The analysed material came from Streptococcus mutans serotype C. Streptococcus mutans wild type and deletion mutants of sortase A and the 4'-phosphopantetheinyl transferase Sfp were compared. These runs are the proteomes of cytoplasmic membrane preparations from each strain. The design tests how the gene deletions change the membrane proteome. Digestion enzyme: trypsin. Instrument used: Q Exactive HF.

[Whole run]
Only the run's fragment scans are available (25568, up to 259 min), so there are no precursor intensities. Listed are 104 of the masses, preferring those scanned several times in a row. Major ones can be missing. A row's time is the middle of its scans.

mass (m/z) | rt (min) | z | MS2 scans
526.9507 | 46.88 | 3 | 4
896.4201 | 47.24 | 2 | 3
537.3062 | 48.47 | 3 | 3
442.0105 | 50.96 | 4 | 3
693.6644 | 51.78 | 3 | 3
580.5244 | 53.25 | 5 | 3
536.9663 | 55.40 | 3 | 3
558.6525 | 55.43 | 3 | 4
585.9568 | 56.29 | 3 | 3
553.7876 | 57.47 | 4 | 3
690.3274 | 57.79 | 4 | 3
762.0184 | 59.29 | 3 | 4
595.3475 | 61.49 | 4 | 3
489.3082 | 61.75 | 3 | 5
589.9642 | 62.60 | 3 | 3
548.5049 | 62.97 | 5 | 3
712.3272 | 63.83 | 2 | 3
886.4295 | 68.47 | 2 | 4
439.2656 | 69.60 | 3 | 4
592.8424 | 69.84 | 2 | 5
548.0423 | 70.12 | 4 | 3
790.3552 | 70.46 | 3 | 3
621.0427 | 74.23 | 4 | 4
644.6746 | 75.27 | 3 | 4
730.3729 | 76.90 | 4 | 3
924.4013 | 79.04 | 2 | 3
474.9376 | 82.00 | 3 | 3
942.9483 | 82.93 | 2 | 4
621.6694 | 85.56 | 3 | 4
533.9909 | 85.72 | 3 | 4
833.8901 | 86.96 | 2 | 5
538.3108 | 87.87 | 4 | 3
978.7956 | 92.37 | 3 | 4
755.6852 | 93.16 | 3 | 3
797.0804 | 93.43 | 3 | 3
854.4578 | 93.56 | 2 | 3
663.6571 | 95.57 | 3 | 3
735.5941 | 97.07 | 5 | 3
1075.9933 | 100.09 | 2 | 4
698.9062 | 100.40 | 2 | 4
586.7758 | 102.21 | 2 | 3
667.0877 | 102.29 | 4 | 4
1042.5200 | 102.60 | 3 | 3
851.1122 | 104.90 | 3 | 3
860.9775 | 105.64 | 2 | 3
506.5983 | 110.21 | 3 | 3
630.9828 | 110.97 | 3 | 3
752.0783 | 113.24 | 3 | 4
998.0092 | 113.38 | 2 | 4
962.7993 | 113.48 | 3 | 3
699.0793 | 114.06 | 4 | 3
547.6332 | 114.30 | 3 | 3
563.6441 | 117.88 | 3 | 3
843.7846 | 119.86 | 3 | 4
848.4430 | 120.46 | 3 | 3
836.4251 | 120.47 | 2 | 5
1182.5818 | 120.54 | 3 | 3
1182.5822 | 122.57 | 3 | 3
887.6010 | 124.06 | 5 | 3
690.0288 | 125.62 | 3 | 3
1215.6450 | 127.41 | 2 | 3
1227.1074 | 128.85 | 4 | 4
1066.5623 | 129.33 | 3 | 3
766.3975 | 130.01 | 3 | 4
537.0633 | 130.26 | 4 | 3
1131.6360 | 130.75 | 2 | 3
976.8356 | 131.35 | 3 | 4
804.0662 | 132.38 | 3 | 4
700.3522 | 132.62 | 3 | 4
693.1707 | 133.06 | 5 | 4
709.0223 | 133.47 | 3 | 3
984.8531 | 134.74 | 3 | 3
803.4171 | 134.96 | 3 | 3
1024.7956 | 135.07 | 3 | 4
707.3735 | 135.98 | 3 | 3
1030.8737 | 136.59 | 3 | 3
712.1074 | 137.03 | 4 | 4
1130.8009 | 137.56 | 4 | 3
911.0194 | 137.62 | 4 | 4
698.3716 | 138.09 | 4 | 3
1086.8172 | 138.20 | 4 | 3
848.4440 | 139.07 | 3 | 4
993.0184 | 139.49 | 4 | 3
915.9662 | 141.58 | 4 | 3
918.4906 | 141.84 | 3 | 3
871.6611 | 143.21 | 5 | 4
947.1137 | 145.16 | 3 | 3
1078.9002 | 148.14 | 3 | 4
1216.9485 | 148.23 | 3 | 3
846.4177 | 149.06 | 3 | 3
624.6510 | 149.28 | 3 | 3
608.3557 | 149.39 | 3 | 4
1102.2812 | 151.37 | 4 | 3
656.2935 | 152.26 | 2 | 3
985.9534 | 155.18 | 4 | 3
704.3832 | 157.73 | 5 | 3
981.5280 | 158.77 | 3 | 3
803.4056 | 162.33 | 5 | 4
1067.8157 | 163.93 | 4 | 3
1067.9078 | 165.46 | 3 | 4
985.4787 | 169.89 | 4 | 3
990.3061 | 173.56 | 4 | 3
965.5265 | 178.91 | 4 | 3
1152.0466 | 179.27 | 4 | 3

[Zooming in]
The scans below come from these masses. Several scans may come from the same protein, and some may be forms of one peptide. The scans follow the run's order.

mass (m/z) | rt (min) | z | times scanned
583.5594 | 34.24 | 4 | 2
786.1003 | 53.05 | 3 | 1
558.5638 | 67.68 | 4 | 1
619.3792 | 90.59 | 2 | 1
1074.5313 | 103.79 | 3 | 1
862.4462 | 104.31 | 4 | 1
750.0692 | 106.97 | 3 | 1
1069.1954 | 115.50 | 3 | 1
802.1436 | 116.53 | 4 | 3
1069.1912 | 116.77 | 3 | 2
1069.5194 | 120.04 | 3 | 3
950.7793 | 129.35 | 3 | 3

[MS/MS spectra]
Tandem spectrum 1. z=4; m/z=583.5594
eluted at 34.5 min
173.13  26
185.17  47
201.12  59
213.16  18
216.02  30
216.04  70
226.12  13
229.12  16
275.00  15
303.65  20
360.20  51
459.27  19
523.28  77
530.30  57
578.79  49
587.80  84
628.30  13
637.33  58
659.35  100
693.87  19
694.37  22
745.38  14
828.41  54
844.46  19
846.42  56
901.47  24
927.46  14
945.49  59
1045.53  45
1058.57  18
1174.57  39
Peak identities: 360.20 [y3 +ANR], 459.27 [y4 +V], 530.30 [y5 +A], 659.35 [y6 +E], 844.46 [y8 +GK], 901.47 [y9 +G], 1045.53 [y11 +GS], 523.28 [y11(2+)], 1174.57 [y12 +E], 587.80 [y12(2+)], 637.33 [y13(2+) +V], 693.87 [y14(2+) +I], 201.12 [b2 +VT], 745.38 [b7], 846.42 [b8 +T], 945.49 [b9 +V], 1058.57 [b10 +I], 578.79 [y12-H2O(2+)], 828.41 [b8-H2O], 927.46 [b9-H2O], 173.13 [a2], 185.17 [int VI-CO], 213.16 [int VI], 229.12 [int VE], 694.37 [y14(2+) iso1]
Putative IDs:
* VTVDKDSTVIVEGSGGKEAVANR (almost certain)
From: Chaperonin GroEL (groEL, Q8CWW6)

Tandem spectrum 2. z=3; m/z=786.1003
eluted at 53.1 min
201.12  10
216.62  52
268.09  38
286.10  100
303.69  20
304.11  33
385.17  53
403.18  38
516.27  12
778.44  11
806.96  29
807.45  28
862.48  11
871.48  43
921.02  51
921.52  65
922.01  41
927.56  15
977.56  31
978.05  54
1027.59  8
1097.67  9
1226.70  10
Peak identities: 927.56 [y8], 1097.67 [y10 +AV], 778.44 [y15(2+)], 806.96 [y16(2+) +G], 871.48 [y17(2+) +E], 921.02 [y18(2+) +V], 977.56 [y19(2+) +I], 304.11 [b3 +DST], 403.18 [b4 +V], 516.27 [b5 +I], 862.48 [y17-H2O(2+)], 286.10 [b3-H2O], 385.17 [b4-H2O], 201.12 [int TV], 921.52 [y18(2+) iso1], 978.05 [y19(2+) iso1]
Putative IDs:
* DSTVIVEGSGGKEAVANRVNLIK (highly likely)
From: Chaperonin GroEL (groEL, Q8CWW6)

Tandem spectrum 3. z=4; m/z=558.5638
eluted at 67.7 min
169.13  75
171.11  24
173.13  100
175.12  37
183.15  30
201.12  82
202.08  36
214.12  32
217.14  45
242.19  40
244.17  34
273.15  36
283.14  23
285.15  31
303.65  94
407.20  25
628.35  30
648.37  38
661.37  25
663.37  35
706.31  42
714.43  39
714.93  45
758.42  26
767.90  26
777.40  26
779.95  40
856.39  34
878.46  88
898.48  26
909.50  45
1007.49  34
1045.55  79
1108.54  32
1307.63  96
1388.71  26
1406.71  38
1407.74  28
Peak identities: 407.20 [y3 +EMK], 648.37 [y5 +LK], 777.40 [y6 +E], 878.46 [y7 +T], 1007.49 [y8 +E], 1108.54 [y9 +T], 1307.63 [y12 +GAA], 1406.71 [y13 +V], 767.90 [y14(2+) +K], 909.50 [y17(2+) +AVI], 201.12 [b2 +LS], 1388.71 [y13-H2O], 173.13 [a2], 202.08 [int SGG], 214.12 [int GGV], 285.15 [int GGVA]
Putative IDs:
* LSGGVAVIKVGAATETELKEMK (highly likely)
From: Chaperonin GroEL (groEL, Q8CWW6)

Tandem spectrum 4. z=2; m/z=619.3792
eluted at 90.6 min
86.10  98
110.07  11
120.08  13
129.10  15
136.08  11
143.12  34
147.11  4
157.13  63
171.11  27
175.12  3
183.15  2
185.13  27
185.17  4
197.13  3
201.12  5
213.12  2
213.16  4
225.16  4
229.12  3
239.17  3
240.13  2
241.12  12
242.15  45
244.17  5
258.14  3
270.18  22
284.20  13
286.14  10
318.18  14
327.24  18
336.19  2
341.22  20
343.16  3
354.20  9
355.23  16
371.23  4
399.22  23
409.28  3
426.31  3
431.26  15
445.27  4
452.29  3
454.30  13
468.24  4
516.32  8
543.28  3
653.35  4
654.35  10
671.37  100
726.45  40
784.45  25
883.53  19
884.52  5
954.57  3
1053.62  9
Peak identities: 147.11 [y1 +K], 445.27 [y4 +GLQ], 516.32 [y5 +A], 726.45 [y7 +PI], 954.57 [y9 +DI], 171.11 [b2 +LG], 284.20 [b3 +L], 399.22 [b4 +D], 129.10 [y1-H2O], 258.14 [y2-NH3], 371.23 [y3-NH3], 143.12 [a2], 242.15 [int IAG], 286.14 [int GLD], 355.23 [int IAGL], 452.29 [int PIAGL], 86.10 [Imm-L/I]
Putative IDs:
* LGLDIPIAGLQK (almost certain)
From: UvrABC system protein C (uvrC, Q8CWX4)

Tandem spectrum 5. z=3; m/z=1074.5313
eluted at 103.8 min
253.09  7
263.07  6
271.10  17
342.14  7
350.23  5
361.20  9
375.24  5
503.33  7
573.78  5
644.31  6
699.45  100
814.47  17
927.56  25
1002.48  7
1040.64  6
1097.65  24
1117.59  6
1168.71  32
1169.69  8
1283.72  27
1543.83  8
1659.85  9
Peak identities: 375.24 [y3 +VTR], 503.33 [y4 +K], 699.45 [y6 +PV], 350.23 [y6(2+)], 814.47 [y7 +D], 927.56 [y8 +I], 1040.64 [y9 +I], 1097.65 [y10 +G], 1168.71 [y11 +A], 1283.72 [y12 +D], 1543.83 [y14 +M[Oxidation]I], 271.10 [b3-H2O], 342.14 [b4-H2O], 263.07 [int DM[Oxidation]]
Putative IDs:
* NSSAGTGFNAANGEWVDM[Oxidation]IDAGIIDPVKVTR (highly likely)
From: Chaperonin GroEL (groEL, Q8CWW6)

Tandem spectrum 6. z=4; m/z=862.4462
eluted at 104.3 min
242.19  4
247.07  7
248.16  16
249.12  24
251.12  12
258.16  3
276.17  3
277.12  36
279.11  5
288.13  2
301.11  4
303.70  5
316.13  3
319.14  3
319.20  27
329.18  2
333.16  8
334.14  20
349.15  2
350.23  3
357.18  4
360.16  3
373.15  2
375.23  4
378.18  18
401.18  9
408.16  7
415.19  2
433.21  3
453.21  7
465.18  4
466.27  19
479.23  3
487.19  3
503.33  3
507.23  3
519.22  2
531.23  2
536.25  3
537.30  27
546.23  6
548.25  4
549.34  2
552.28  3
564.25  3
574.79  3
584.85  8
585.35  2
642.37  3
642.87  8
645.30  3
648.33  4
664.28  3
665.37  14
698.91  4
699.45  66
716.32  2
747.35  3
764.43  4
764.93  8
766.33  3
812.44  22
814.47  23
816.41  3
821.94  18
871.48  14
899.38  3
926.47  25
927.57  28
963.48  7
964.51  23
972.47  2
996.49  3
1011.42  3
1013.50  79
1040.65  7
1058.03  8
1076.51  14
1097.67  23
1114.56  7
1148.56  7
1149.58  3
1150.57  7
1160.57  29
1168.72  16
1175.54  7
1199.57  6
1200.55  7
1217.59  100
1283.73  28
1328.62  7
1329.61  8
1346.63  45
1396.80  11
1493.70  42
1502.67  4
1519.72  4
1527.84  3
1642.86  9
Relative to scan 5, the neutral mass is about 225.18 Da heavier. The peaks in common include scan 5's y6, y6(2+), y7, y8, y9, y10, y11 and y12.
Peak identities: 276.17 [y2 +TR], 375.23 [y3 +V], 503.33 [y4 +K], 699.45 [y6 +PV], 350.23 [y6(2+)], 814.47 [y7 +D], 927.57 [y8 +I], 1040.65 [y9 +I], 1097.67 [y10 +G], 549.34 [y10(2+)], 1168.72 [y11 +A], 584.85 [y11(2+)], 1283.73 [y12 +D], 642.37 [y12(2+)], 1396.80 [y13 +I], 698.91 [y13(2+)], 1527.84 [y14 +M], 764.43 [y14(2+)], 1642.86 [y15 +D], 821.94 [y15(2+)], 871.48 [y16(2+) +V], 964.51 [y17(2+) +W], 1114.56 [y20(2+) +NGE], 242.19 [b2 +LK], 816.41 [b9], 963.48 [b10 +F], 1148.56 [b12 +NA], 574.79 [b12(2+)], 1519.72 [b16], 1175.54 [b23(2+)], 258.16 [y2-H2O], 1502.67 [b16-NH3], 1149.58 [precursor(3+)], 301.11 [int NGE], 319.14 [int GFN], 357.18 [int IDAG], 360.16 [int DMI], 373.15 [int GEW], 401.18 [int WVD], 415.19 [int EWV], 487.19 [int NGEW]
Putative IDs:
* LKNSSAGTGFNAANGEWVDMIDAGIIDPVKVTR (highly likely)
From: Chaperonin GroEL (groEL, Q8CWW6)
Probable second peptide in the scan: VMFEGFSNFQAFATK (2+), giving 248.16 [y2], 319.20 [y3], 378.18 [b3], 466.27 [y4], 507.23 [b4], 537.30 [y5], 564.25 [b5], 926.47 [y8], 1013.50 [y9], 1160.57 [y10], 1217.59 [y11], 1346.63 [y12], 1493.70 [y13]

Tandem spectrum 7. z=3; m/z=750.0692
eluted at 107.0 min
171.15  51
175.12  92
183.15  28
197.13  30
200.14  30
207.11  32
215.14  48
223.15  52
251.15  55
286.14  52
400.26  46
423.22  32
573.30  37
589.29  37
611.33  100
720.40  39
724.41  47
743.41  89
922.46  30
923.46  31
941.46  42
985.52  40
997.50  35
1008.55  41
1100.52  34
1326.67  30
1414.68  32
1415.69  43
Peak identities: 175.12 [y1 +R], 611.33 [y5], 724.41 [y6 +I], 1008.55 [y9 +GNI], 1414.68 [y13], 251.15 [b2 +HI], 720.40 [b6], 223.15 [a2], 286.14 [int LGD], 1415.69 [y13 iso1]
Putative IDs:
* HIEVQILGDSFGNIIHLGER with an M+1 precursor (highly likely)
From: Biotin carboxylase (accC, Q8DSN9)

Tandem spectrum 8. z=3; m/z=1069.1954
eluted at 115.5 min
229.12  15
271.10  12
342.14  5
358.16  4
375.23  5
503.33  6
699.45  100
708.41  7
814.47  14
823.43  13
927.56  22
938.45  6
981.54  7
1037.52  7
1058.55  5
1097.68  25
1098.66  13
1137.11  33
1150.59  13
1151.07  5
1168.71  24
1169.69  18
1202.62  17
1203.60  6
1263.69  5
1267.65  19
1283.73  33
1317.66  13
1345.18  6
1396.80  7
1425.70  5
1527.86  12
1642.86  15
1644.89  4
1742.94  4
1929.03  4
Compared with scan 5, the neutral mass is about 16.01 Da lighter. Shared peaks include scan 5's y3, y4, y6, y7, y8, y10, y11 and y12.
Peak identities: 375.23 [y3 +VTR], 503.33 [y4 +K], 699.45 [y6 +PV], 814.47 [y7 +D], 927.56 [y8 +I], 1097.68 [y10 +GI], 1168.71 [y11 +A], 1283.73 [y12 +D], 1396.80 [y13 +I], 1527.86 [y14 +M], 1642.86 [y15 +D], 271.10 [b3-H2O], 342.14 [b4-H2O]
Putative IDs:
* NSSAGTGFNAANGEWVDMIDAGIIDPVKVTR (highly likely)
From: Chaperonin GroEL (groEL, Q8CWW6)
Probable second peptide in the scan: VEENTTEMPVDITNRDVILVDDVLYTGR (3+), giving 229.12 [b2], 358.16 [b3], 708.41 [y6], 823.43 [y7], 1037.52 [y9], 1263.69 [y11]

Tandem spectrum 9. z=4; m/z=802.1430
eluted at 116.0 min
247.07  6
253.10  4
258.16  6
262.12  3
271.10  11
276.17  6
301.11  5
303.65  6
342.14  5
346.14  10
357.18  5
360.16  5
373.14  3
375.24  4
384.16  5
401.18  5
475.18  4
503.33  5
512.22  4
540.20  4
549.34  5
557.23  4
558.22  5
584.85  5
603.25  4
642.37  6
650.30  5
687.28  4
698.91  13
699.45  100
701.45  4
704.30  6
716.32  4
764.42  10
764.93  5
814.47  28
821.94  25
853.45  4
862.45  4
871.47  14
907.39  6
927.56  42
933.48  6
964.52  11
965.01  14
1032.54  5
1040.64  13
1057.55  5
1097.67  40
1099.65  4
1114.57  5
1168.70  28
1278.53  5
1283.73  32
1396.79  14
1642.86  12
Same neutral mass as scan 8, at another charge. Recurring here: scan 8's y6, y7, y8, y10, y11, y12, y13 and y15.
Peak identities: 276.17 [y2 +TR], 375.24 [y3 +V], 503.33 [y4 +K], 699.45 [y6 +PV], 814.47 [y7 +D], 927.56 [y8 +I], 1040.64 [y9 +I], 1097.67 [y10 +G], 549.34 [y10(2+)], 1168.70 [y11 +A], 584.85 [y11(2+)], 1283.73 [y12 +D], 642.37 [y12(2+)], 1396.79 [y13 +I], 698.91 [y13(2+)], 764.42 [y14(2+) +M], 1642.86 [y15 +D], 821.94 [y15(2+)], 871.47 [y16(2+) +V], 964.52 [y17(2+) +W], 1057.55 [y19(2+) +GE], 1114.57 [y20(2+) +N], 360.16 [b4], 907.39 [b10], 1278.53 [b14], 258.16 [y2-H2O], 271.10 [b3-H2O], 342.14 [b4-H2O], 557.23 [b7-H2O], 558.22 [b7-NH3], 704.30 [b8-H2O], 247.07 [int DM], 262.12 [int FN], 301.11 [int NGE], 346.14 [int VDM], 357.18 [int IDAG], 965.01 [y17(2+) iso1]
Putative IDs:
* NSSAGTGFNAANGEWVDMIDAGIIDPVKVTR (almost certain)
From: Chaperonin GroEL (groEL, Q8CWW6)

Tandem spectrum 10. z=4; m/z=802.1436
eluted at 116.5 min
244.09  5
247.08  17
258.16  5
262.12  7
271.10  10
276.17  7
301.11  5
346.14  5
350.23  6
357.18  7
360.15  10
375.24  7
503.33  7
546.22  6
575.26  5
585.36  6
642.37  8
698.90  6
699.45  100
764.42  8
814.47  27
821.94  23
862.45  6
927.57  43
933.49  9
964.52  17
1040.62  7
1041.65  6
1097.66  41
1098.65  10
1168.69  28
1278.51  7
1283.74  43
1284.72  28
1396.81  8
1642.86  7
The same precursor as scan 9. Recurring here: that scan's y11, y12, y12(2+), y13, y13(2+), y15, y15(2+) and y17(2+).
Peak identities: 276.17 [y2 +TR], 375.24 [y3 +V], 503.33 [y4 +K], 699.45 [y6 +PV], 350.23 [y6(2+)], 814.47 [y7 +D], 927.57 [y8 +I], 1097.66 [y10 +GI], 1168.69 [y11 +A], 1283.74 [y12 +D], 642.37 [y12(2+)], 1396.81 [y13 +I], 698.90 [y13(2+)], 1642.86 [y15 +DM], 821.94 [y15(2+)], 964.52 [y17(2+) +WV], 360.15 [b4], 1278.51 [b14], 258.16 [y2-H2O], 585.36 [y5-NH3], 271.10 [b3-H2O], 244.09 [int DAG], 247.08 [int DM], 262.12 [int FN], 301.11 [int NGE], 346.14 [int VDM], 357.18 [int IDAG]
Putative IDs:
* NSSAGTGFNAANGEWVDMIDAGIIDPVKVTR (highly likely)
From: Chaperonin GroEL (groEL, Q8CWW6)

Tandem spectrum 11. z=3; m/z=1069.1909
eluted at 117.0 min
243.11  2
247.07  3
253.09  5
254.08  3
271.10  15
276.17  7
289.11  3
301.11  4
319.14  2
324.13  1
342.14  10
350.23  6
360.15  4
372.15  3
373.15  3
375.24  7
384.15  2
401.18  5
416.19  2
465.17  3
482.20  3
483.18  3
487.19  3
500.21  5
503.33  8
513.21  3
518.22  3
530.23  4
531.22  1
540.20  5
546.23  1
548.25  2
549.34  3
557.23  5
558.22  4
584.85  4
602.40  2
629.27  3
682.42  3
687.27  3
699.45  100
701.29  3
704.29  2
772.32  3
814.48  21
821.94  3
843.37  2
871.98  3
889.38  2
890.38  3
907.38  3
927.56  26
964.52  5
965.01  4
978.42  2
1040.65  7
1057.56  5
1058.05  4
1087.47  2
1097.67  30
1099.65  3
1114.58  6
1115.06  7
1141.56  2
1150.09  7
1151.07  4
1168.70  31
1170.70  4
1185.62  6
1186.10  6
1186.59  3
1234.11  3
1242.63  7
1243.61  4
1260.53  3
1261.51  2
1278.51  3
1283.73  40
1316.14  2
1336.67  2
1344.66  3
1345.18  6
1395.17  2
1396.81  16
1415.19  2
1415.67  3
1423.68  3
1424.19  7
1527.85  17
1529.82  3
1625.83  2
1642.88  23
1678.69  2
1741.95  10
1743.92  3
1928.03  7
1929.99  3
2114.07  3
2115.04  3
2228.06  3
The same neutral mass as scan 10, in a different charge state and at about the same time. Shared peaks include scan 10's y8, y10, y11, y12, y13, y15, y15(2+) and y17(2+).
Peak identities: 276.17 [y2 +TR], 375.24 [y3 +V], 503.33 [y4 +K], 602.40 [y5 +V], 699.45 [y6 +P], 350.23 [y6(2+)], 814.48 [y7 +D], 927.56 [y8 +I], 1040.65 [y9 +I], 1097.67 [y10 +G], 549.34 [y10(2+)], 1168.70 [y11 +A], 584.85 [y11(2+)], 1283.73 [y12 +D], 1396.81 [y13 +I], 1527.85 [y14 +M], 1642.88 [y15 +D], 821.94 [y15(2+)], 1741.95 [y16 +V], 1928.03 [y17 +W], 964.52 [y17(2+)], 2114.07 [y19 +GE], 1057.56 [y19(2+)], 1114.58 [y20(2+) +N], 1150.09 [y21(2+) +A], 1185.62 [y22(2+) +A], 1242.63 [y23(2+) +N], 1344.66 [y25(2+) +GF], 289.11 [b3 +NSS], 360.15 [b4 +A], 518.22 [b6 +GT], 907.38 [b10], 978.42 [b11 +A], 1678.69 [b17], 682.42 [y6-NH3], 1625.83 [y15-NH3], 1141.56 [y21-NH3(2+)], 1234.11 [y23-NH3(2+)], 1415.19 [y27-NH3(2+)], 271.10 [b3-H2O], 342.14 [b4-H2O], 500.21 [b6-H2O], 557.23 [b7-H2O], 704.29 [b8-H2O], 889.38 [b10-H2O], 890.38 [b10-NH3], 1260.53 [b14-H2O], 1261.51 [b14-NH3], 243.11 [int ANG], 247.07 [int DM], 301.11 [int NGE], 319.14 [int GFN], 372.15 [int ANGE], 373.15 [int GEW], 401.18 [int WVD], 487.19 [int NGEW]
Putative IDs:
* NSSAGTGFNAANGEWVDMIDAGIIDPVKVTR (almost certain)
From: Chaperonin GroEL (groEL, Q8CWW6)

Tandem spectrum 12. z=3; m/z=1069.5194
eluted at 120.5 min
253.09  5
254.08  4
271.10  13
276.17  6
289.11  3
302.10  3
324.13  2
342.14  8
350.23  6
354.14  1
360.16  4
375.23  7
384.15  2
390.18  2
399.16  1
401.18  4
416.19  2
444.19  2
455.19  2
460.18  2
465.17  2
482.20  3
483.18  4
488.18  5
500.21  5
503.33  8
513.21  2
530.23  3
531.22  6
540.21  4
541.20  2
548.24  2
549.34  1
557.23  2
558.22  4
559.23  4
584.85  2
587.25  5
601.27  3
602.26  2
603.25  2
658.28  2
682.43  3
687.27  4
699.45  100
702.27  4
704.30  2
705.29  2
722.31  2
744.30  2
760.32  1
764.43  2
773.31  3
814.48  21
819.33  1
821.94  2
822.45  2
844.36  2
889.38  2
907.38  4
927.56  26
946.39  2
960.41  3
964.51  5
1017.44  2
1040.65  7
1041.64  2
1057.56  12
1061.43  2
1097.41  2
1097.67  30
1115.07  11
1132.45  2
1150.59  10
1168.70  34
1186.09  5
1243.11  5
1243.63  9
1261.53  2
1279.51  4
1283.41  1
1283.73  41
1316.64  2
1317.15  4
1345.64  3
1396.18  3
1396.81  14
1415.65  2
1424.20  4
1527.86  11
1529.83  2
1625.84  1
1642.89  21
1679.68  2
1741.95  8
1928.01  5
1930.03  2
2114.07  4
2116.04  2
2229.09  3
Compared with scan 8, the neutral mass is about 0.97 Da heavier. Recurring here: scan 8's y7, y8, y10, y11, y12, y13, y14 and y15.
Peak identities: 276.17 [y2 +TR], 375.23 [y3 +V], 503.33 [y4 +K], 699.45 [y6 +PV], 350.23 [y6(2+)], 814.48 [y7 +D], 927.56 [y8 +I], 1040.65 [y9 +I], 1097.67 [y10 +G], 549.34 [y10(2+)], 1168.70 [y11 +A], 584.85 [y11(2+)], 1283.73 [y12 +D], 1396.81 [y13 +I], 1527.86 [y14 +M], 764.43 [y14(2+)], 1642.89 [y15 +D], 821.94 [y15(2+)], 1741.95 [y16 +V], 1928.01 [y17 +W], 964.51 [y17(2+)], 2114.07 [y19 +GE], 1057.56 [y19(2+)], 2229.09 [y20 +N[Deamidated]], 1115.07 [y20(2+)], 1150.59 [y21(2+) +A], 1186.09 [y22(2+) +A], 1243.11 [y23(2+) +N], 1316.64 [y24(2+) +F], 1424.20 [y27(2+) +GTG], 289.11 [b3 +NSS], 360.16 [b4 +A], 722.31 [b8], 907.38 [b10 +NA], 1279.51 [b14], 1679.68 [b17 +WVD], 682.43 [y6-NH3], 1625.84 [y15-NH3], 271.10 [b3-H2O], 342.14 [b4-H2O], 399.16 [b5-H2O], 500.21 [b6-H2O], 557.23 [b7-H2O], 558.22 [b7-NH3], 704.30 [b8-H2O], 705.29 [b8-NH3], 819.33 [b9-NH3], 889.38 [b10-H2O], 960.41 [b11-H2O], 1132.45 [b13-H2O], 1261.53 [b14-H2O], 302.10 [int N[Deamidated]GE], 390.18 [int GFNA], 401.18 [int WVD], 488.18 [int N[Deamidated]GEW], 822.45 [y15(2+) iso1], 1317.15 [y24(2+) iso1]
Putative IDs:
* NSSAGTGFNAAN[Deamidated]GEWVDMIDAGIIDPVKVTR (almost certain)
From: Chaperonin GroEL (groEL, Q8CWW6)

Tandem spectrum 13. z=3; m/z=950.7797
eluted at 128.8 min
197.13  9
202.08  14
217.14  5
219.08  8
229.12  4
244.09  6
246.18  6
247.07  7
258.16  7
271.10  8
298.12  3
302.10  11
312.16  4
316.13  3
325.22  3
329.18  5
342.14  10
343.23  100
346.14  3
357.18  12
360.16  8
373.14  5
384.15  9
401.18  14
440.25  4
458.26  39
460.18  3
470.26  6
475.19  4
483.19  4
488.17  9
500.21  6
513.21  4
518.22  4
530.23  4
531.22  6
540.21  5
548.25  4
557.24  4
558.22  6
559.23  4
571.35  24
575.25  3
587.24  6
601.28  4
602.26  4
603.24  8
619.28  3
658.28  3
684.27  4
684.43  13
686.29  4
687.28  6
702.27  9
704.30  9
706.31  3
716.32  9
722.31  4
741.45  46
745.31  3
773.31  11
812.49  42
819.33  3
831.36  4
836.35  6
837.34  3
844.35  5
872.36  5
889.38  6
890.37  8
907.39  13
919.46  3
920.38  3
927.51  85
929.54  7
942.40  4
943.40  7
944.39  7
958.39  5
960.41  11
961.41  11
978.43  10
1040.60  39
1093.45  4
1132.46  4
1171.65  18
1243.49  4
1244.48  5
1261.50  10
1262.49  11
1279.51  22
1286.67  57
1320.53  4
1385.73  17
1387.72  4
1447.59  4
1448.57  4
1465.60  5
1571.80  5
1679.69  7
Relative to scan 12, this peptide measures about 356.22 Da lighter. The peaks in common include that scan's b4, b8, b10, b14 and b17. Shifted by that mass: that scan's y6 to 343.23 (y3 here), y7 to 458.26 (y4 here), y8 to 571.35 (y5 here), y9 to 684.43 (y6 here), y10 to 741.45 (y7 here).
Peak identities: 246.18 [y2 +VK], 343.23 [y3 +P], 458.26 [y4 +D], 571.35 [y5 +I], 684.43 [y6 +I], 741.45 [y7 +G], 812.49 [y8 +A], 927.51 [y9 +D], 1040.60 [y10 +I], 1171.65 [y11 +M], 1286.67 [y12 +D], 1385.73 [y13 +V], 1571.80 [y14 +W], 202.08 [b2 +NS], 360.16 [b4 +SA], 518.22 [b6 +GT], 575.25 [b7 +G], 722.31 [b8 +F], 836.35 [b9 +N], 907.39 [b10 +A], 978.43 [b11 +A], 1093.45 [b12 +N[Deamidated]], 1279.51 [b14 +GE], 1465.60 [b15 +W], 1679.69 [b17 +VD], 325.22 [y3-H2O], 440.25 [y4-H2O], 271.10 [b3-H2O], 342.14 [b4-H2O], 500.21 [b6-H2O], 557.24 [b7-H2O], 558.22 [b7-NH3], 704.30 [b8-H2O], 819.33 [b9-NH3], 889.38 [b10-H2O], 890.37 [b10-NH3], 960.41 [b11-H2O], 961.41 [b11-NH3], 1132.46 [b13-H2O], 1261.50 [b14-H2O], 1262.49 [b14-NH3], 1447.59 [b15-H2O], 1448.57 [b15-NH3], 197.13 [int PV], 219.08 [int DM-CO], 229.12 [int ID], 244.09 [int AN[Deamidated]G], 247.07 [int DM], 298.12 [int EW-H2O], 302.10 [int N[Deamidated]GE], 312.16 [int DPV], 316.13 [int EW], 346.14 [int VDM], 357.18 [int IDAG], 401.18 [int WVD], 475.19 [int DMID]
Putative IDs:
* NSSAGTGFNAAN[Deamidated]GEWVDMIDAGIIDPVK (almost certain)
From: Chaperonin GroEL (groEL, Q8CWW6)

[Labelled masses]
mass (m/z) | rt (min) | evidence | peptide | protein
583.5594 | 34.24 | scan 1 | VTVDKDSTVIVEGSGGKEAVANR | groEL
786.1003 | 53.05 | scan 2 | DSTVIVEGSGGKEAVANRVNLIK | groEL
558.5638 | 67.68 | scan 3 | LSGGVAVIKVGAATETELKEMK | groEL
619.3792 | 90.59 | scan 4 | LGLDIPIAGLQK | uvrC
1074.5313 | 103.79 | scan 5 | NSSAGTGFNAANGEWVDM[Oxidation]IDAGIIDPVKVTR | groEL
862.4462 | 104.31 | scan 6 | LKNSSAGTGFNAANGEWVDMIDAGIIDPVKVTR | groEL
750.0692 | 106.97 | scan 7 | HIEVQILGDSFGNIIHLGER with an M+1 precursor | accC
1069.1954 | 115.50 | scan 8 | NSSAGTGFNAANGEWVDMIDAGIIDPVKVTR | groEL
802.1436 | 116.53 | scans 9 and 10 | NSSAGTGFNAANGEWVDMIDAGIIDPVKVTR | groEL
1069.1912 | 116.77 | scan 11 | NSSAGTGFNAANGEWVDMIDAGIIDPVKVTR | groEL
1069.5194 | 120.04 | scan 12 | NSSAGTGFNAAN[Deamidated]GEWVDMIDAGIIDPVKVTR | groEL
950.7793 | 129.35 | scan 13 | NSSAGTGFNAAN[Deamidated]GEWVDMIDAGIIDPVK | groEL

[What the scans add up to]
- Scans 1, 2, 3, 5, 6, 8, 9, 10, 11, 12 and 13: 6 peptides of Chaperonin GroEL (groEL, Q8CWW6). These scans cover residues 321-348, 370-391 and 466-498 of its 542 residues.